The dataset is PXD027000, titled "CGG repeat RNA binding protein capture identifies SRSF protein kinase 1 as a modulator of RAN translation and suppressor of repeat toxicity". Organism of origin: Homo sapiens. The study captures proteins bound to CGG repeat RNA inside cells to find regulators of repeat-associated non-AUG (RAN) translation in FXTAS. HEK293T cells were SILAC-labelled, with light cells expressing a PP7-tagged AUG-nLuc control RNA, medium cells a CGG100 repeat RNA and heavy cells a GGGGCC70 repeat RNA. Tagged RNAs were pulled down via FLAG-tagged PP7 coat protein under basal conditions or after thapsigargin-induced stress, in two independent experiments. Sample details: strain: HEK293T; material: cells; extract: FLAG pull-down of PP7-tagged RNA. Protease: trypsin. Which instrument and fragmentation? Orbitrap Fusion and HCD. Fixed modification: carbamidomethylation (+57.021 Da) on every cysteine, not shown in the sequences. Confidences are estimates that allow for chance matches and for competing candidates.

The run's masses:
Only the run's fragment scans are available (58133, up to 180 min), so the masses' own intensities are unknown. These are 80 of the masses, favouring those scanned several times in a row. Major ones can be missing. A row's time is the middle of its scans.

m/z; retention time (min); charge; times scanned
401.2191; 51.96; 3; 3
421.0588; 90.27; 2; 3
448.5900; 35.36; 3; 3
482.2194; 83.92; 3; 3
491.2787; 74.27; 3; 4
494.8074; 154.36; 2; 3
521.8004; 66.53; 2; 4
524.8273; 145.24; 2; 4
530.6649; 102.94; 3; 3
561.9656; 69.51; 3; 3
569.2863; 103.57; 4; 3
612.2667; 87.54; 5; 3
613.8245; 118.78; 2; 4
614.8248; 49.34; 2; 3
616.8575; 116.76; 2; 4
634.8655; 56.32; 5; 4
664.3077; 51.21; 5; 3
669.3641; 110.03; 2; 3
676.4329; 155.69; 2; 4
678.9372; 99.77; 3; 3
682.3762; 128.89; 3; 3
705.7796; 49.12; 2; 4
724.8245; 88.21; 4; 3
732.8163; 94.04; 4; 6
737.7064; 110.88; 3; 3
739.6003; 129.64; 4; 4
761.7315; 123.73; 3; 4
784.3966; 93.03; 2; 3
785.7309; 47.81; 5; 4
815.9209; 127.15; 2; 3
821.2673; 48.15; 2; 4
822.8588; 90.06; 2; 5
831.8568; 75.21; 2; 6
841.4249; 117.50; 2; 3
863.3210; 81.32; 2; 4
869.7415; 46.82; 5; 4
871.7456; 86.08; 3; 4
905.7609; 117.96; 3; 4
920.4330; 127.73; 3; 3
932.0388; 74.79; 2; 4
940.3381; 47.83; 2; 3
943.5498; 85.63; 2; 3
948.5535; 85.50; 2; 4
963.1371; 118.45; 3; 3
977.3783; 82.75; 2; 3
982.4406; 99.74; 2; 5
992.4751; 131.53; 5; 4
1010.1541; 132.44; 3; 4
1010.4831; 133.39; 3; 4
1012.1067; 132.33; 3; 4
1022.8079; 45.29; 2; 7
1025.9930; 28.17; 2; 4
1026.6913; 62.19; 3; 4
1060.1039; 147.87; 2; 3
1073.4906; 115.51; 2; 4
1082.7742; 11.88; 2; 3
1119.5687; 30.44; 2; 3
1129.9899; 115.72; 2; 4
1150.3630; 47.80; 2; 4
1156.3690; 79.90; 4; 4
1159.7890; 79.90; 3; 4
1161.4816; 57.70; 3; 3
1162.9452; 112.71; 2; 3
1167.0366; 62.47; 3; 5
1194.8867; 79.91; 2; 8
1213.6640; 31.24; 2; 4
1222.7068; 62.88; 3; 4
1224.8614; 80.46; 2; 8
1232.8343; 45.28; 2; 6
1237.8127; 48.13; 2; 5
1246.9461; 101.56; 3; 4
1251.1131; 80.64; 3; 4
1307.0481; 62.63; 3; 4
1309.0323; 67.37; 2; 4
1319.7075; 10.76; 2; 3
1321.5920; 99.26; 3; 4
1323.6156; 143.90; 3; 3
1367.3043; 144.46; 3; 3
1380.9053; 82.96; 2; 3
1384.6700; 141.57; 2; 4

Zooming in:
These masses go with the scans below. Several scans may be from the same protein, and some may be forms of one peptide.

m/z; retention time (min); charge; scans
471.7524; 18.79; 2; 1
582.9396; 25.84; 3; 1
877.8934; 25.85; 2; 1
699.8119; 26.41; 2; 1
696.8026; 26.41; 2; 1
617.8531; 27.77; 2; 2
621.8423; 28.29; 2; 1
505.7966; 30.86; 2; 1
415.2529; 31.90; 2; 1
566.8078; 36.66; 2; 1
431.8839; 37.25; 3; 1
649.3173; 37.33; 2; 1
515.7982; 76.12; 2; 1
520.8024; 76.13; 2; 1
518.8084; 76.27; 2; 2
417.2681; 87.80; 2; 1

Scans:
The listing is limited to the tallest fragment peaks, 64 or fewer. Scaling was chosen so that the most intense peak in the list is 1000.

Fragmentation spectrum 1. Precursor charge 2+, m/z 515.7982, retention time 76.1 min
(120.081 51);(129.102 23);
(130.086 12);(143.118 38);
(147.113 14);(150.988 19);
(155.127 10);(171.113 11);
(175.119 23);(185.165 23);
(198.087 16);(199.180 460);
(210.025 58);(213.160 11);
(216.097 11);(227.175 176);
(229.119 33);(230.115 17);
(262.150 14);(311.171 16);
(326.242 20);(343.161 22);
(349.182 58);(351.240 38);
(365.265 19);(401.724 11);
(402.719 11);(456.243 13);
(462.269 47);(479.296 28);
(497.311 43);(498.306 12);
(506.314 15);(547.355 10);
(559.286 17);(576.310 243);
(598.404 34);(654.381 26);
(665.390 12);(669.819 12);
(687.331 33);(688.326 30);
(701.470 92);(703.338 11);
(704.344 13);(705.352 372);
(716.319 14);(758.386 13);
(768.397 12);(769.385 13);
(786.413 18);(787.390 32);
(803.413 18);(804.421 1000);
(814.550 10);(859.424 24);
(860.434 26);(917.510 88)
Peak labels: 175.12 y1 +R, 262.15 y2 +S, 349.18 y3 +S, 462.27 y4 +L, 576.31 y5 +N, 705.35 y6 +E, 804.42 y7 +V, 402.72 y7²⁺, 917.51 y8 +I, 227.18 b2 +LI, 326.24 b3 +V, 559.29 y5-NH3, 687.33 y6-H2O, 688.33 y6-NH3, 786.41 y7-H2O, 787.39 y7-NH3, 665.39 b6-NH3, 199.18 a2, 185.17 internal IV-CO, 213.16 internal IV, 229.12 internal VE, 343.16 internal VEN, 456.24 internal IVEN
Match: LIVENLSSR
Conf.: 99%
From: Serine/arginine-rich splicing factor 4 (SRSF4, Q08170) (or a close relative)

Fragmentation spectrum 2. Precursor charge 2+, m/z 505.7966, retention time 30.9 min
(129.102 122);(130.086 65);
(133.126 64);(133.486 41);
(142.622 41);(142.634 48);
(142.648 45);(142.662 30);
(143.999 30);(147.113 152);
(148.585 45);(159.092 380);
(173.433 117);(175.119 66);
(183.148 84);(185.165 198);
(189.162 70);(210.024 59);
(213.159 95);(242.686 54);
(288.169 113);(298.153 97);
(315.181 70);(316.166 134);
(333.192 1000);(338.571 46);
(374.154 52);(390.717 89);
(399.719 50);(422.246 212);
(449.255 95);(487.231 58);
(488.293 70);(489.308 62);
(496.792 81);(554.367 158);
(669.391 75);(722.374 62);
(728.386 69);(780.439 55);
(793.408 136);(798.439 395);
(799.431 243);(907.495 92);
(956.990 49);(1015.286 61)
Peak labels: 422.25 y4, 554.37 y5 +K[Label:2H(4)], 669.39 y6 +D, 798.44 y7 +E, 399.72 y7²⁺, 449.26 y8²⁺ +V, 213.16 b2 +LV, 390.72 y7-H2O²⁺, 185.17 a2, 496.79 precursor-H2O²⁺
Match: LVEDK[Label:2H(4)]PGSR[Label:13C(6)]
Conf.: 99%
From: Serine/arginine-rich splicing factor 4 (SRSF4, Q08170)

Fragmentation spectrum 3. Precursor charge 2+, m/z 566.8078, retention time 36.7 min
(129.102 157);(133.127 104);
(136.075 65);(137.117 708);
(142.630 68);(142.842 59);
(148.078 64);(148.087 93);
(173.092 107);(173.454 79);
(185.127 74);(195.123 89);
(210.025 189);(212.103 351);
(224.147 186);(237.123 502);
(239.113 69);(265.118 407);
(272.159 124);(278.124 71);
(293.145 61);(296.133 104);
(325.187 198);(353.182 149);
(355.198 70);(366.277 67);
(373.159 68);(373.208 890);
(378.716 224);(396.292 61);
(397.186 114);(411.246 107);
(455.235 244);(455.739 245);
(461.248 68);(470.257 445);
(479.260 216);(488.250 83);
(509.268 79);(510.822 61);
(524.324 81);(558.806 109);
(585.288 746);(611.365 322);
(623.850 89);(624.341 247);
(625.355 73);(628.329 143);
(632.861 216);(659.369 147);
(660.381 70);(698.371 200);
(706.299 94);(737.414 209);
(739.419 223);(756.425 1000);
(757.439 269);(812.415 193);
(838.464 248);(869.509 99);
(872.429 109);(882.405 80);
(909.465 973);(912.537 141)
Peak labels: 185.13 y1 +R[Label:13C(6)15N(4)], 272.16 y2 +S, 585.29 y5 +PSE, 293.15 y5²⁺, 698.37 y6 +L, 812.42 y7 +N, 909.47 y8 +P, 455.24 y8²⁺, 224.15 b2 +SK[Label:13C(6)15N(2)], 325.19 internal PNL, 509.27 internal PNLPS, 455.74 y8²⁺ iso1
Match: SK[Label:13C(6)15N(2)]PNLPSESR[Label:13C(6)15N(4)]
Conf.: 99%
From: Serine/arginine-rich splicing factor 4 (SRSF4, Q08170)

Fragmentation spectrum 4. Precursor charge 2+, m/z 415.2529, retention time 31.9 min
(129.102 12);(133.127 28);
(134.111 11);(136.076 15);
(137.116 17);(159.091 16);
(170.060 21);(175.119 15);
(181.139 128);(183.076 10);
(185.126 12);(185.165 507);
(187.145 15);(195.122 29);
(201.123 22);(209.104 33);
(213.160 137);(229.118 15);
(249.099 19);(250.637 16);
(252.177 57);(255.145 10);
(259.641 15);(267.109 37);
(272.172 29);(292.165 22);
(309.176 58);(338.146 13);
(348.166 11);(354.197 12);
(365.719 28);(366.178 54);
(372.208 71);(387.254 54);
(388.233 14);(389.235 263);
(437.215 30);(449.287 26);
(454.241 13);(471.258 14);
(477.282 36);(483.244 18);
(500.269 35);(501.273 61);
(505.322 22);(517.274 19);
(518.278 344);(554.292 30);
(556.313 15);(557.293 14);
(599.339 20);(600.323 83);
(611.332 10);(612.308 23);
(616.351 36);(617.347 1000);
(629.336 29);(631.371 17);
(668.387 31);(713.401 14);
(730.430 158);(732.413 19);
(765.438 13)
Peak labels: 181.14 y1 +R[Label:13C(6)], 252.18 y2 +A, 389.24 y3 +H, 518.28 y4 +E, 259.64 y4²⁺, 617.35 y5 +V, 309.18 y5²⁺, 730.43 y6 +I, 365.72 y6²⁺, 213.16 b2 +VI, 372.21 y3-NH3, 500.27 y4-H2O, 250.64 y4-H2O²⁺, 599.34 y5-H2O, 600.32 y5-NH3, 713.40 y6-NH3, 185.17 a2, 201.12 internal VE-CO, 209.10 internal HA, 229.12 internal VE, 249.10 internal EH-H2O, 267.11 internal EH, 338.15 internal EHA, 348.17 internal VEH-H2O, 366.18 internal VEH, 437.22 internal VEHA
Match: VIVEHAR[Label:13C(6)]
Conf.: 99%
From: Serine/arginine-rich splicing factor 4 (SRSF4, Q08170) (or a close relative)

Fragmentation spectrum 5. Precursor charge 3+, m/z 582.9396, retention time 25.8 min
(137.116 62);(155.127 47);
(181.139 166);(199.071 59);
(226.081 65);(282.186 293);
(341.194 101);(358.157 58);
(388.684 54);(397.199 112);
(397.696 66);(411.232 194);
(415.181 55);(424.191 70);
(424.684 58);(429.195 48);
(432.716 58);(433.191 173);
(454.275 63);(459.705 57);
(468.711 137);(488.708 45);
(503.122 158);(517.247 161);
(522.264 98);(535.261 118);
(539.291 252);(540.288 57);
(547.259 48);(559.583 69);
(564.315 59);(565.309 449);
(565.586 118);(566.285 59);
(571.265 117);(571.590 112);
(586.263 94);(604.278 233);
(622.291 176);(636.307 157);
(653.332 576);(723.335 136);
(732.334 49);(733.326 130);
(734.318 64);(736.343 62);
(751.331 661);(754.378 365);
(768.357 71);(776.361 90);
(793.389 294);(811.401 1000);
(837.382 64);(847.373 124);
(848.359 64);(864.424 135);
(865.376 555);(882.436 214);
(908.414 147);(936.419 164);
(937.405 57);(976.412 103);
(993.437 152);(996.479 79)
Peak labels: 181.14 y1 +R[Label:13C(6)], 282.19 y2 +T, 411.23 y3 +E, 539.29 y4 +Q, 653.33 y5 +N, 754.38 y6 +T, 811.40 y7 +G, 882.44 y8 +A, 996.48 y9 +N, 535.26 b5, 622.29 b6 +S, 751.33 b7 +E, 865.38 b8 +N, 433.19 b8²⁺, 936.42 b9 +A, 468.71 b9²⁺, 993.44 b10 +G, 733.33 b14²⁺, 522.26 y4-NH3, 636.31 y5-NH3, 793.39 y7-H2O, 397.20 y7-H2O²⁺, 397.70 y7-NH3²⁺, 864.42 y8-H2O, 432.72 y8-H2O²⁺, 517.25 b5-H2O, 604.28 b6-H2O, 734.32 b7-NH3, 847.37 b8-H2O, 848.36 b8-NH3, 424.19 b8-H2O²⁺, 424.68 b8-NH3²⁺, 459.71 b9-H2O²⁺, 976.41 b10-NH3, 488.71 b10-NH3²⁺, 723.34 a7, 837.38 a8, 908.41 a9
Match: EGR[Label:13C(6)]GESENAGTNQETR[Label:13C(6)]
Conf.: 99%
From: Serine/arginine-rich splicing factor 4 (SRSF4, Q08170)

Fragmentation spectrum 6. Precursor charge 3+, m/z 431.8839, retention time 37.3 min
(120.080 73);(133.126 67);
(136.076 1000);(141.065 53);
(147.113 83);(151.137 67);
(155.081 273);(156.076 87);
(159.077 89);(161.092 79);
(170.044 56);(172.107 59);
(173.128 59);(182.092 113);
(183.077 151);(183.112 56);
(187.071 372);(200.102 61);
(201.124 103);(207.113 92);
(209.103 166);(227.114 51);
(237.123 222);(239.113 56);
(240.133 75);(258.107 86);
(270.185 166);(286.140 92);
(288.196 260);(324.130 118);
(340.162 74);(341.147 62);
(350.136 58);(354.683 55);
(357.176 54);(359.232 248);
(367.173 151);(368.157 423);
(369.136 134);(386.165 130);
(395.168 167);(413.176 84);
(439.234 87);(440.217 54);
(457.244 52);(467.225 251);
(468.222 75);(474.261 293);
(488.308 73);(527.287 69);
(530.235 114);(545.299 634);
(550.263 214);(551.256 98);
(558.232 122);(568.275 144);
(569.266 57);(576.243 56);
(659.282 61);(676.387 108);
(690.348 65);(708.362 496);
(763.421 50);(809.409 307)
Peak labels: 151.14 y1 +K[Label:2H(4)], 288.20 y2 +H, 359.23 y3 +A, 474.26 y4 +D, 545.30 y5 +A, 708.36 y6 +Y, 354.68 y6²⁺, 809.41 y7 +T, 200.10 b2 +QA, 386.17 b4 +GE, 133.13 y1-H2O, 270.19 y2-H2O, 527.29 y5-H2O, 690.35 y6-H2O, 182.09 b2-H2O, 183.08 b2-NH3, 239.11 b3-H2O, 368.16 b4-H2O, 369.14 b4-NH3, 467.23 b5-H2O, 568.28 b6-H2O, 569.27 b6-NH3, 172.11 a2, 159.08 internal GE-CO, 173.13 internal VT-CO, 183.11 internal VT-H2O, 187.07 internal GE, 201.12 internal VT, 209.10 internal AH, 258.11 internal AGE, 286.14 internal GEV, 324.13 internal DAH, 350.14 internal YAD, 357.18 internal AGEV, 395.17 internal ADAH, 136.08 imm Y
Match: QAGEVTYADAHK[Label:2H(4)]
Conf.: 99%
From: Serine/arginine-rich splicing factor 4 (SRSF4, Q08170) (or a close relative)

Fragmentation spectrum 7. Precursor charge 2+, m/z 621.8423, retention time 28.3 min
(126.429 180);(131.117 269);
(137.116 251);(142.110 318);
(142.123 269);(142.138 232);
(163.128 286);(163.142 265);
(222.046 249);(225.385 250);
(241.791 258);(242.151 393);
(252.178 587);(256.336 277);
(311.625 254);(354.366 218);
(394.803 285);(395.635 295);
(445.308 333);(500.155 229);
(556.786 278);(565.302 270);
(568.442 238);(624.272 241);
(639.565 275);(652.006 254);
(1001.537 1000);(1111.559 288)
Peak labels: 252.18 y2 +PK[Label:13C(6)15N(2)], 445.31 y4 +GK[Label:13C(6)15N(2)], 1001.54 y9, 565.30 y10²⁺ +Q, 242.15 b2 +IQ, 137.12 y1-H2O, 556.79 y10-NH3²⁺
Match: IQNNDNVGK[Label:13C(6)15N(2)]PK[Label:13C(6)15N(2)]
Conf.: 80%
From: Serine/arginine-rich splicing factor 4 (SRSF4, Q08170), if the peptide is right

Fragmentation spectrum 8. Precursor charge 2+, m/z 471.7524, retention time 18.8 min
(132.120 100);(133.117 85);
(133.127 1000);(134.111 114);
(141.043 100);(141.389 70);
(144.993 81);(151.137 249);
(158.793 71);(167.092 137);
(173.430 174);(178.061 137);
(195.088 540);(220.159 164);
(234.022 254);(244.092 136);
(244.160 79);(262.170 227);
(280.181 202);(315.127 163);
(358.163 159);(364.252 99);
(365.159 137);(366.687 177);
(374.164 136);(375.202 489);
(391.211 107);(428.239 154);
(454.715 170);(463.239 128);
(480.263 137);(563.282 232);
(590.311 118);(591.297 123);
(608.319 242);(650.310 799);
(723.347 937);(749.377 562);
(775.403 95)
Peak labels: 151.14 y1 +K[Label:2H(4)], 280.18 y2 +E, 480.26 y4 +AE, 608.32 y5 +Q, 723.35 y6 +D, 428.24 y7²⁺ +K[Label:2H(4)], 220.16 b2 +SK[Label:2H(4)], 463.24 b4 +DQ, 133.13 y1-H2O, 134.11 y1-NH3, 262.17 y2-H2O, 391.21 y3-H2O, 590.31 y5-H2O, 591.30 y5-NH3, 315.13 internal DQA
Match: SK[Label:2H(4)]DQAEEK[Label:2H(4)]
Conf.: 99%
From: Serine/arginine-rich splicing factor 4 (SRSF4, Q08170)

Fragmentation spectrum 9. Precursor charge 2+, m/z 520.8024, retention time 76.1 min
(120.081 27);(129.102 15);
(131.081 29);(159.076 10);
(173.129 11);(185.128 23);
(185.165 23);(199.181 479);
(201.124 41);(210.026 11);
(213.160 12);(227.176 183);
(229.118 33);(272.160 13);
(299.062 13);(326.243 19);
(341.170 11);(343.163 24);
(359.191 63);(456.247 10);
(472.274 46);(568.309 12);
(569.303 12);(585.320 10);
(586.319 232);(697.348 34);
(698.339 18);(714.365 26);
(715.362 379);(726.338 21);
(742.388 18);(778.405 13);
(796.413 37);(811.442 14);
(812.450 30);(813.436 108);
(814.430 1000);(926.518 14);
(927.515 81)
Compared with scan 1, this peptide measures about 10.01 Da heavier. The peaks in common include scan 1's b2 and b3. Moved by the same mass: scan 1's y1 to 185.13, y2 to 272.16, y3 to 359.19, y4 to 472.27, y5 to 586.32.
Peak labels: 185.13 y1 +R[Label:13C(6)15N(4)], 272.16 y2 +S, 359.19 y3 +S, 472.27 y4 +L, 586.32 y5 +N, 715.36 y6 +E, 814.43 y7 +V, 927.52 y8 +I, 227.18 b2 +LI, 326.24 b3 +V, 568.31 y5-H2O, 697.35 y6-H2O, 698.34 y6-NH3, 796.41 y7-H2O, 199.18 a2, 173.13 internal LS-CO, 185.17 internal IV-CO, 201.12 internal LS, 213.16 internal IV, 229.12 internal VE, 343.16 internal VEN, 456.25 internal IVEN
Match: LIVENLSSR[Label:13C(6)15N(4)]
Conf.: 99%
From: Serine/arginine-rich splicing factor 4 (SRSF4, Q08170) (or a close relative)

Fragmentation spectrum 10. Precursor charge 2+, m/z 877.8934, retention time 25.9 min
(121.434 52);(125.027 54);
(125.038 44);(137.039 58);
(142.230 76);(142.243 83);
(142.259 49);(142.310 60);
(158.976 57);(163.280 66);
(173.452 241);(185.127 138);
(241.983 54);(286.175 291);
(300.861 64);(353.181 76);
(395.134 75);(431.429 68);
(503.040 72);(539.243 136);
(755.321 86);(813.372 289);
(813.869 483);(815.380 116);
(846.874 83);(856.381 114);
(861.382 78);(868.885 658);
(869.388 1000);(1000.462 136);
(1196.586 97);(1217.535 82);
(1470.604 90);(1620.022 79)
Peak labels: 185.13 y1 +R[Label:13C(6)15N(4)], 286.18 y2 +T, 815.38 y7, 1000.46 y9 +NA, 813.37 y15²⁺, 353.18 b3 +EGR[Label:13C(6)15N(4)], 539.24 b5 +GE, 755.32 b7 +SE, 868.89 precursor-H2O²⁺, 869.39 precursor-NH3²⁺, 813.87 y15²⁺ iso1
Match: EGR[Label:13C(6)15N(4)]GESENAGTNQETR[Label:13C(6)15N(4)]
Conf.: 90%
From: Serine/arginine-rich splicing factor 4 (SRSF4, Q08170)

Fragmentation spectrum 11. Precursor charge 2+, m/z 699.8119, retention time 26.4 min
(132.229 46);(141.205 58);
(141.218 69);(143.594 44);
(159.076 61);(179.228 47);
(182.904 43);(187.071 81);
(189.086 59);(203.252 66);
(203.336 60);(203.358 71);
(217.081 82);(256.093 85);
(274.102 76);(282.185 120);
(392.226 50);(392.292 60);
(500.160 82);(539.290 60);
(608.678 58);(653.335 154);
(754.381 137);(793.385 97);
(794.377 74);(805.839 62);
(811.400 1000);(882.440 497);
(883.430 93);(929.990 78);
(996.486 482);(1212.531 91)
Relative to scan 5, the neutral mass is about 348.19 Da lighter. Shared peaks include that scan's y2, y4, y5, y6, y7, y8 and y9. Moved by the same mass: scan 5's b5 to 187.07 (b2 here), b6 to 274.10 (b3 here).
Peak labels: 282.19 y2 +TR[Label:13C(6)], 539.29 y4 +QE, 653.34 y5 +N, 754.38 y6 +T, 811.40 y7 +G, 882.44 y8 +A, 996.49 y9 +N, 1212.53 y11 +SE, 187.07 b2 +GE, 274.10 b3 +S, 793.39 y7-H2O, 794.38 y7-NH3, 256.09 b3-H2O, 500.16 b5-NH3, 159.08 a2, 189.09 internal ES-CO, 217.08 internal ES
Match: GESENAGTNQETR[Label:13C(6)]
Conf.: 99%
From: Serine/arginine-rich splicing factor 4 (SRSF4, Q08170)

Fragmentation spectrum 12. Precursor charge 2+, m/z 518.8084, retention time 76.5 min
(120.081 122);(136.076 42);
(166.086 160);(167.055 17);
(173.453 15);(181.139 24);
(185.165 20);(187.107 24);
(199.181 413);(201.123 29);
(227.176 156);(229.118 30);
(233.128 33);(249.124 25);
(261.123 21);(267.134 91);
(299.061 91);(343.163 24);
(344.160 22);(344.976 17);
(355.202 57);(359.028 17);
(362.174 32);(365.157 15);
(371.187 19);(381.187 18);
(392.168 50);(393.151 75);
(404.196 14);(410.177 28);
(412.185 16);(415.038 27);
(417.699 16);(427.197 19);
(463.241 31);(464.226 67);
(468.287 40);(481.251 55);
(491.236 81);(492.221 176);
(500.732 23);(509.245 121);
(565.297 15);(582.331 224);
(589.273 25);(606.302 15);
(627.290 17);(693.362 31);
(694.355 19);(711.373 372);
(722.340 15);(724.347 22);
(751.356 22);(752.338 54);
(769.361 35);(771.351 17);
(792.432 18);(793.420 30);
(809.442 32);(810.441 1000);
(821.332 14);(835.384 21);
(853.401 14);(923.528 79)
Relative to scan 1, the neutral mass is about 6.02 Da heavier. The peaks in common include that scan's b2. Shifted by that mass: that scan's y1 to 181.14, y3 to 355.20, y4 to 468.29, y5 to 582.33, y6 to 711.37.
Peak labels: 181.14 y1 +R[Label:13C(6)], 355.20 y3 +SS, 468.29 y4 +L, 582.33 y5 +N, 711.37 y6 +E, 810.44 y7 +V, 923.53 y8 +I, 227.18 b2 +LI, 693.36 y6-H2O, 792.43 y7-H2O, 793.42 y7-NH3, 199.18 a2, 201.12 internal LS, 229.12 internal VE, 343.16 internal VEN
Match: LIVENLSSR[Label:13C(6)]
Conf.: 99%
From: Serine/arginine-rich splicing factor 4 (SRSF4, Q08170) (or a close relative)

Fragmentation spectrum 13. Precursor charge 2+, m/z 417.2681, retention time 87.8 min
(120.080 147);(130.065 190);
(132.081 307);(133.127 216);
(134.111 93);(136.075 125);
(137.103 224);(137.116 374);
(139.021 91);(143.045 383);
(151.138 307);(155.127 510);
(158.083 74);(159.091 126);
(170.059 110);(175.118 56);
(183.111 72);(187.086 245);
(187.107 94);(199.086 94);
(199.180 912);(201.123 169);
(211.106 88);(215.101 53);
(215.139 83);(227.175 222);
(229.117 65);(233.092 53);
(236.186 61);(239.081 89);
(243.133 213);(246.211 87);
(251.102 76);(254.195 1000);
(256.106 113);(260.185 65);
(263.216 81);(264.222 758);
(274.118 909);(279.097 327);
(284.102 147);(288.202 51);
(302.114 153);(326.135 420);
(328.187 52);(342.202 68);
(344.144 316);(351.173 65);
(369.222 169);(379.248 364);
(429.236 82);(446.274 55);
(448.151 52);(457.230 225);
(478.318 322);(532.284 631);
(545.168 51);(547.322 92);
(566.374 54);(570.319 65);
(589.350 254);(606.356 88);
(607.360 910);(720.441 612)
Peak labels: 151.14 y1 +K[Label:2H(4)], 264.22 y2 +L, 379.25 y3 +D, 478.32 y4 +V, 607.36 y5 +E, 720.44 y6 +L, 227.18 b2 +IL, 570.32 b5 +EVD, 133.13 y1-H2O, 134.11 y1-NH3, 246.21 y2-H2O, 589.35 y5-H2O, 199.18 a2, 326.14 internal EVD-H2O, 328.19 internal VDL, 342.20 internal LEV, 344.14 internal EVD, 457.23 internal LEVD
Match: ILEVDLK[Label:2H(4)]
Conf.: 50%
Not ruled out: LLEVDLK[Label:2H(4)] 50%
These differ only by I and L, which have the same mass.
From: Serine/arginine-rich splicing factor 4 (SRSF4, Q08170) (or a close relative)

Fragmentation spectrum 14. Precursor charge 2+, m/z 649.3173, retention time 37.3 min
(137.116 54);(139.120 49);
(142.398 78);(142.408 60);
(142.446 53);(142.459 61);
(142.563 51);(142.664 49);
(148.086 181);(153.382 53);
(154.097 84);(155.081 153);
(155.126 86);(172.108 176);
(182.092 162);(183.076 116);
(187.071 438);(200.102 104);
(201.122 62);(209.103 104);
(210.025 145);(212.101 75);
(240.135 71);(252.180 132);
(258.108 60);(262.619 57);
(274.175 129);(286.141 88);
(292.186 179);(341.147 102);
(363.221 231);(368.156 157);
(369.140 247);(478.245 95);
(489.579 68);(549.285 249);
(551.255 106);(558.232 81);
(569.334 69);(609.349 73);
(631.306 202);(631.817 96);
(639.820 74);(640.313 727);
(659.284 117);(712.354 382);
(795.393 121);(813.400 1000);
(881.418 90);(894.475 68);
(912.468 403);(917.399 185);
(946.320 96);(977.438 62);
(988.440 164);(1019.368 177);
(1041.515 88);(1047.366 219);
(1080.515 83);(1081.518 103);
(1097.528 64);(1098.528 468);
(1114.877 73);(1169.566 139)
Compared with scan 6, the neutral mass is about 3.99 Da heavier. Shared peaks include that scan's b2. Moved by the same mass: that scan's y1 to 155.13, y2 to 292.19, y3 to 363.22, y4 to 478.25, y5 to 549.29.
Peak labels: 155.13 y1 +K[Label:13C(6)15N(2)], 292.19 y2 +H, 363.22 y3 +A, 478.25 y4 +D, 549.29 y5 +A, 712.35 y6 +Y, 813.40 y7 +T, 912.47 y8 +V, 1041.52 y9 +E, 1098.53 y10 +G, 1169.57 y11 +A, 200.10 b2 +QA, 137.12 y1-H2O, 274.18 y2-H2O, 795.39 y7-H2O, 1080.52 y10-H2O, 1081.52 y10-NH3, 182.09 b2-H2O, 183.08 b2-NH3, 368.16 b4-H2O, 369.14 b4-NH3, 917.40 b9-H2O, 988.44 b10-H2O, 172.11 a2, 640.31 precursor-H2O²⁺, 187.07 internal GE, 201.12 internal VT, 209.10 internal AH, 258.11 internal AGE, 286.14 internal GEV
Match: QAGEVTYADAHK[Label:13C(6)15N(2)]
Conf.: 99%
From: Serine/arginine-rich splicing factor 4 (SRSF4, Q08170) (or a close relative)

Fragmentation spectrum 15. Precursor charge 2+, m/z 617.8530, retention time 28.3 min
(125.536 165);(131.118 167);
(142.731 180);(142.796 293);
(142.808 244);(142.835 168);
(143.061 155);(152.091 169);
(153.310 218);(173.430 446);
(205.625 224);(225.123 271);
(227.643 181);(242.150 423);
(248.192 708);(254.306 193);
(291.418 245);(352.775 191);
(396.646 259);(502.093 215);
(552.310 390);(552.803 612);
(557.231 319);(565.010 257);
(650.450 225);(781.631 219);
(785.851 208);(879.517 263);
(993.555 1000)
Peak labels: 248.19 y2 +PK[Label:2H(4)], 650.45 y6, 879.52 y8 +ND, 993.56 y9 +N, 242.15 b2 +IQ, 552.31 y10-H2O²⁺, 552.80 y10-NH3²⁺, 225.12 b2-NH3
Match: IQNNDNVGK[Label:2H(4)]PK[Label:2H(4)]
Conf.: 75%
From: Serine/arginine-rich splicing factor 4 (SRSF4, Q08170), if the peptide is right

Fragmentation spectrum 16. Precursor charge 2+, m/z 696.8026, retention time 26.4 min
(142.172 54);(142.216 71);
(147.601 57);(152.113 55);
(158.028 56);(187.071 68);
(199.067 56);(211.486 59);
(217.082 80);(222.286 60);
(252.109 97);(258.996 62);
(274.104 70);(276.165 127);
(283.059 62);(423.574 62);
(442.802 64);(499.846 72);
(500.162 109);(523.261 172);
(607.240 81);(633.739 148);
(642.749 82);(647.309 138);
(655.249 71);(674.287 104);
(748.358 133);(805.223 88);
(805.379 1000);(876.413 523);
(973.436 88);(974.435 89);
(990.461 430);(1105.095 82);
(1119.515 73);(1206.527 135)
Against scan 11, the neutral mass is about 6.02 Da lighter. The peaks in common include that scan's b2 and b3. Shifted by that mass: scan 11's y2 to 276.17, y5 to 647.31, y6 to 748.36, y7 to 805.38, y8 to 876.41.
Peak labels: 276.17 y2 +TR, 647.31 y5 +NQE, 748.36 y6 +T, 805.38 y7 +G, 876.41 y8 +A, 990.46 y9 +N, 1119.52 y10 +E, 1206.53 y11 +S, 187.07 b2 +GE, 274.10 b3 +S, 973.44 y9-NH3, 500.16 b5-NH3, 217.08 internal ES, 974.44 y9-NH3 iso1
Match: GESENAGTNQETR
Conf.: 99%
From: Serine/arginine-rich splicing factor 4 (SRSF4, Q08170)

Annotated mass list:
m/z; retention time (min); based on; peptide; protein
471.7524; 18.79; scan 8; SK[Label:2H(4)]DQAEEK[Label:2H(4)]; SRSF4
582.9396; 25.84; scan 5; EGR[Label:13C(6)]GESENAGTNQETR[Label:13C(6)]; SRSF4
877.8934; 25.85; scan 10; EGR[Label:13C(6)15N(4)]GESENAGTNQETR[Label:13C(6)15N(4)]; SRSF4
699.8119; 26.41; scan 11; GESENAGTNQETR[Label:13C(6)]; SRSF4
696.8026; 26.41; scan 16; GESENAGTNQETR; SRSF4
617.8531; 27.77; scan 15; IQNNDNVGK[Label:2H(4)]PK[Label:2H(4)] (uncertain); SRSF4, if the peptide is right
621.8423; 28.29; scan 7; IQNNDNVGK[Label:13C(6)15N(2)]PK[Label:13C(6)15N(2)] (uncertain); SRSF4, if the peptide is right
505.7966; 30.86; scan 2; LVEDK[Label:2H(4)]PGSR[Label:13C(6)]; SRSF4
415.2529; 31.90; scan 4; VIVEHAR[Label:13C(6)]; SRSF4 (or a close relative)
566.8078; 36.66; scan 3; SK[Label:13C(6)15N(2)]PNLPSESR[Label:13C(6)15N(4)]; SRSF4
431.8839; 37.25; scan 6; QAGEVTYADAHK[Label:2H(4)]; SRSF4 (or a close relative)
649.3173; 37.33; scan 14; QAGEVTYADAHK[Label:13C(6)15N(2)]; SRSF4 (or a close relative)
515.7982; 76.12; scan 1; LIVENLSSR; SRSF4 (or a close relative)
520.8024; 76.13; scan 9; LIVENLSSR[Label:13C(6)15N(4)]; SRSF4 (or a close relative)
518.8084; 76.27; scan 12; LIVENLSSR[Label:13C(6)]; SRSF4 (or a close relative)
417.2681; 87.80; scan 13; ILEVDLK[Label:2H(4)] (I or L uncertain); SRSF4 (or a close relative)

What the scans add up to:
- Scans 1, 2, 3, 4, 5, 6, 8, 9, 10, 11, 12, 13, 14 and 16: 9 peptides of Serine/arginine-rich splicing factor 4 (SRSF4, Q08170). These scans cover residues 28-34, 65-71, 106-114, 126-137, 172-180, 269-276, 426-441 and 450-459 of its 494 residues. 4 of the peptides could also come from a close relative. Scans 7 and 15 may belong here too.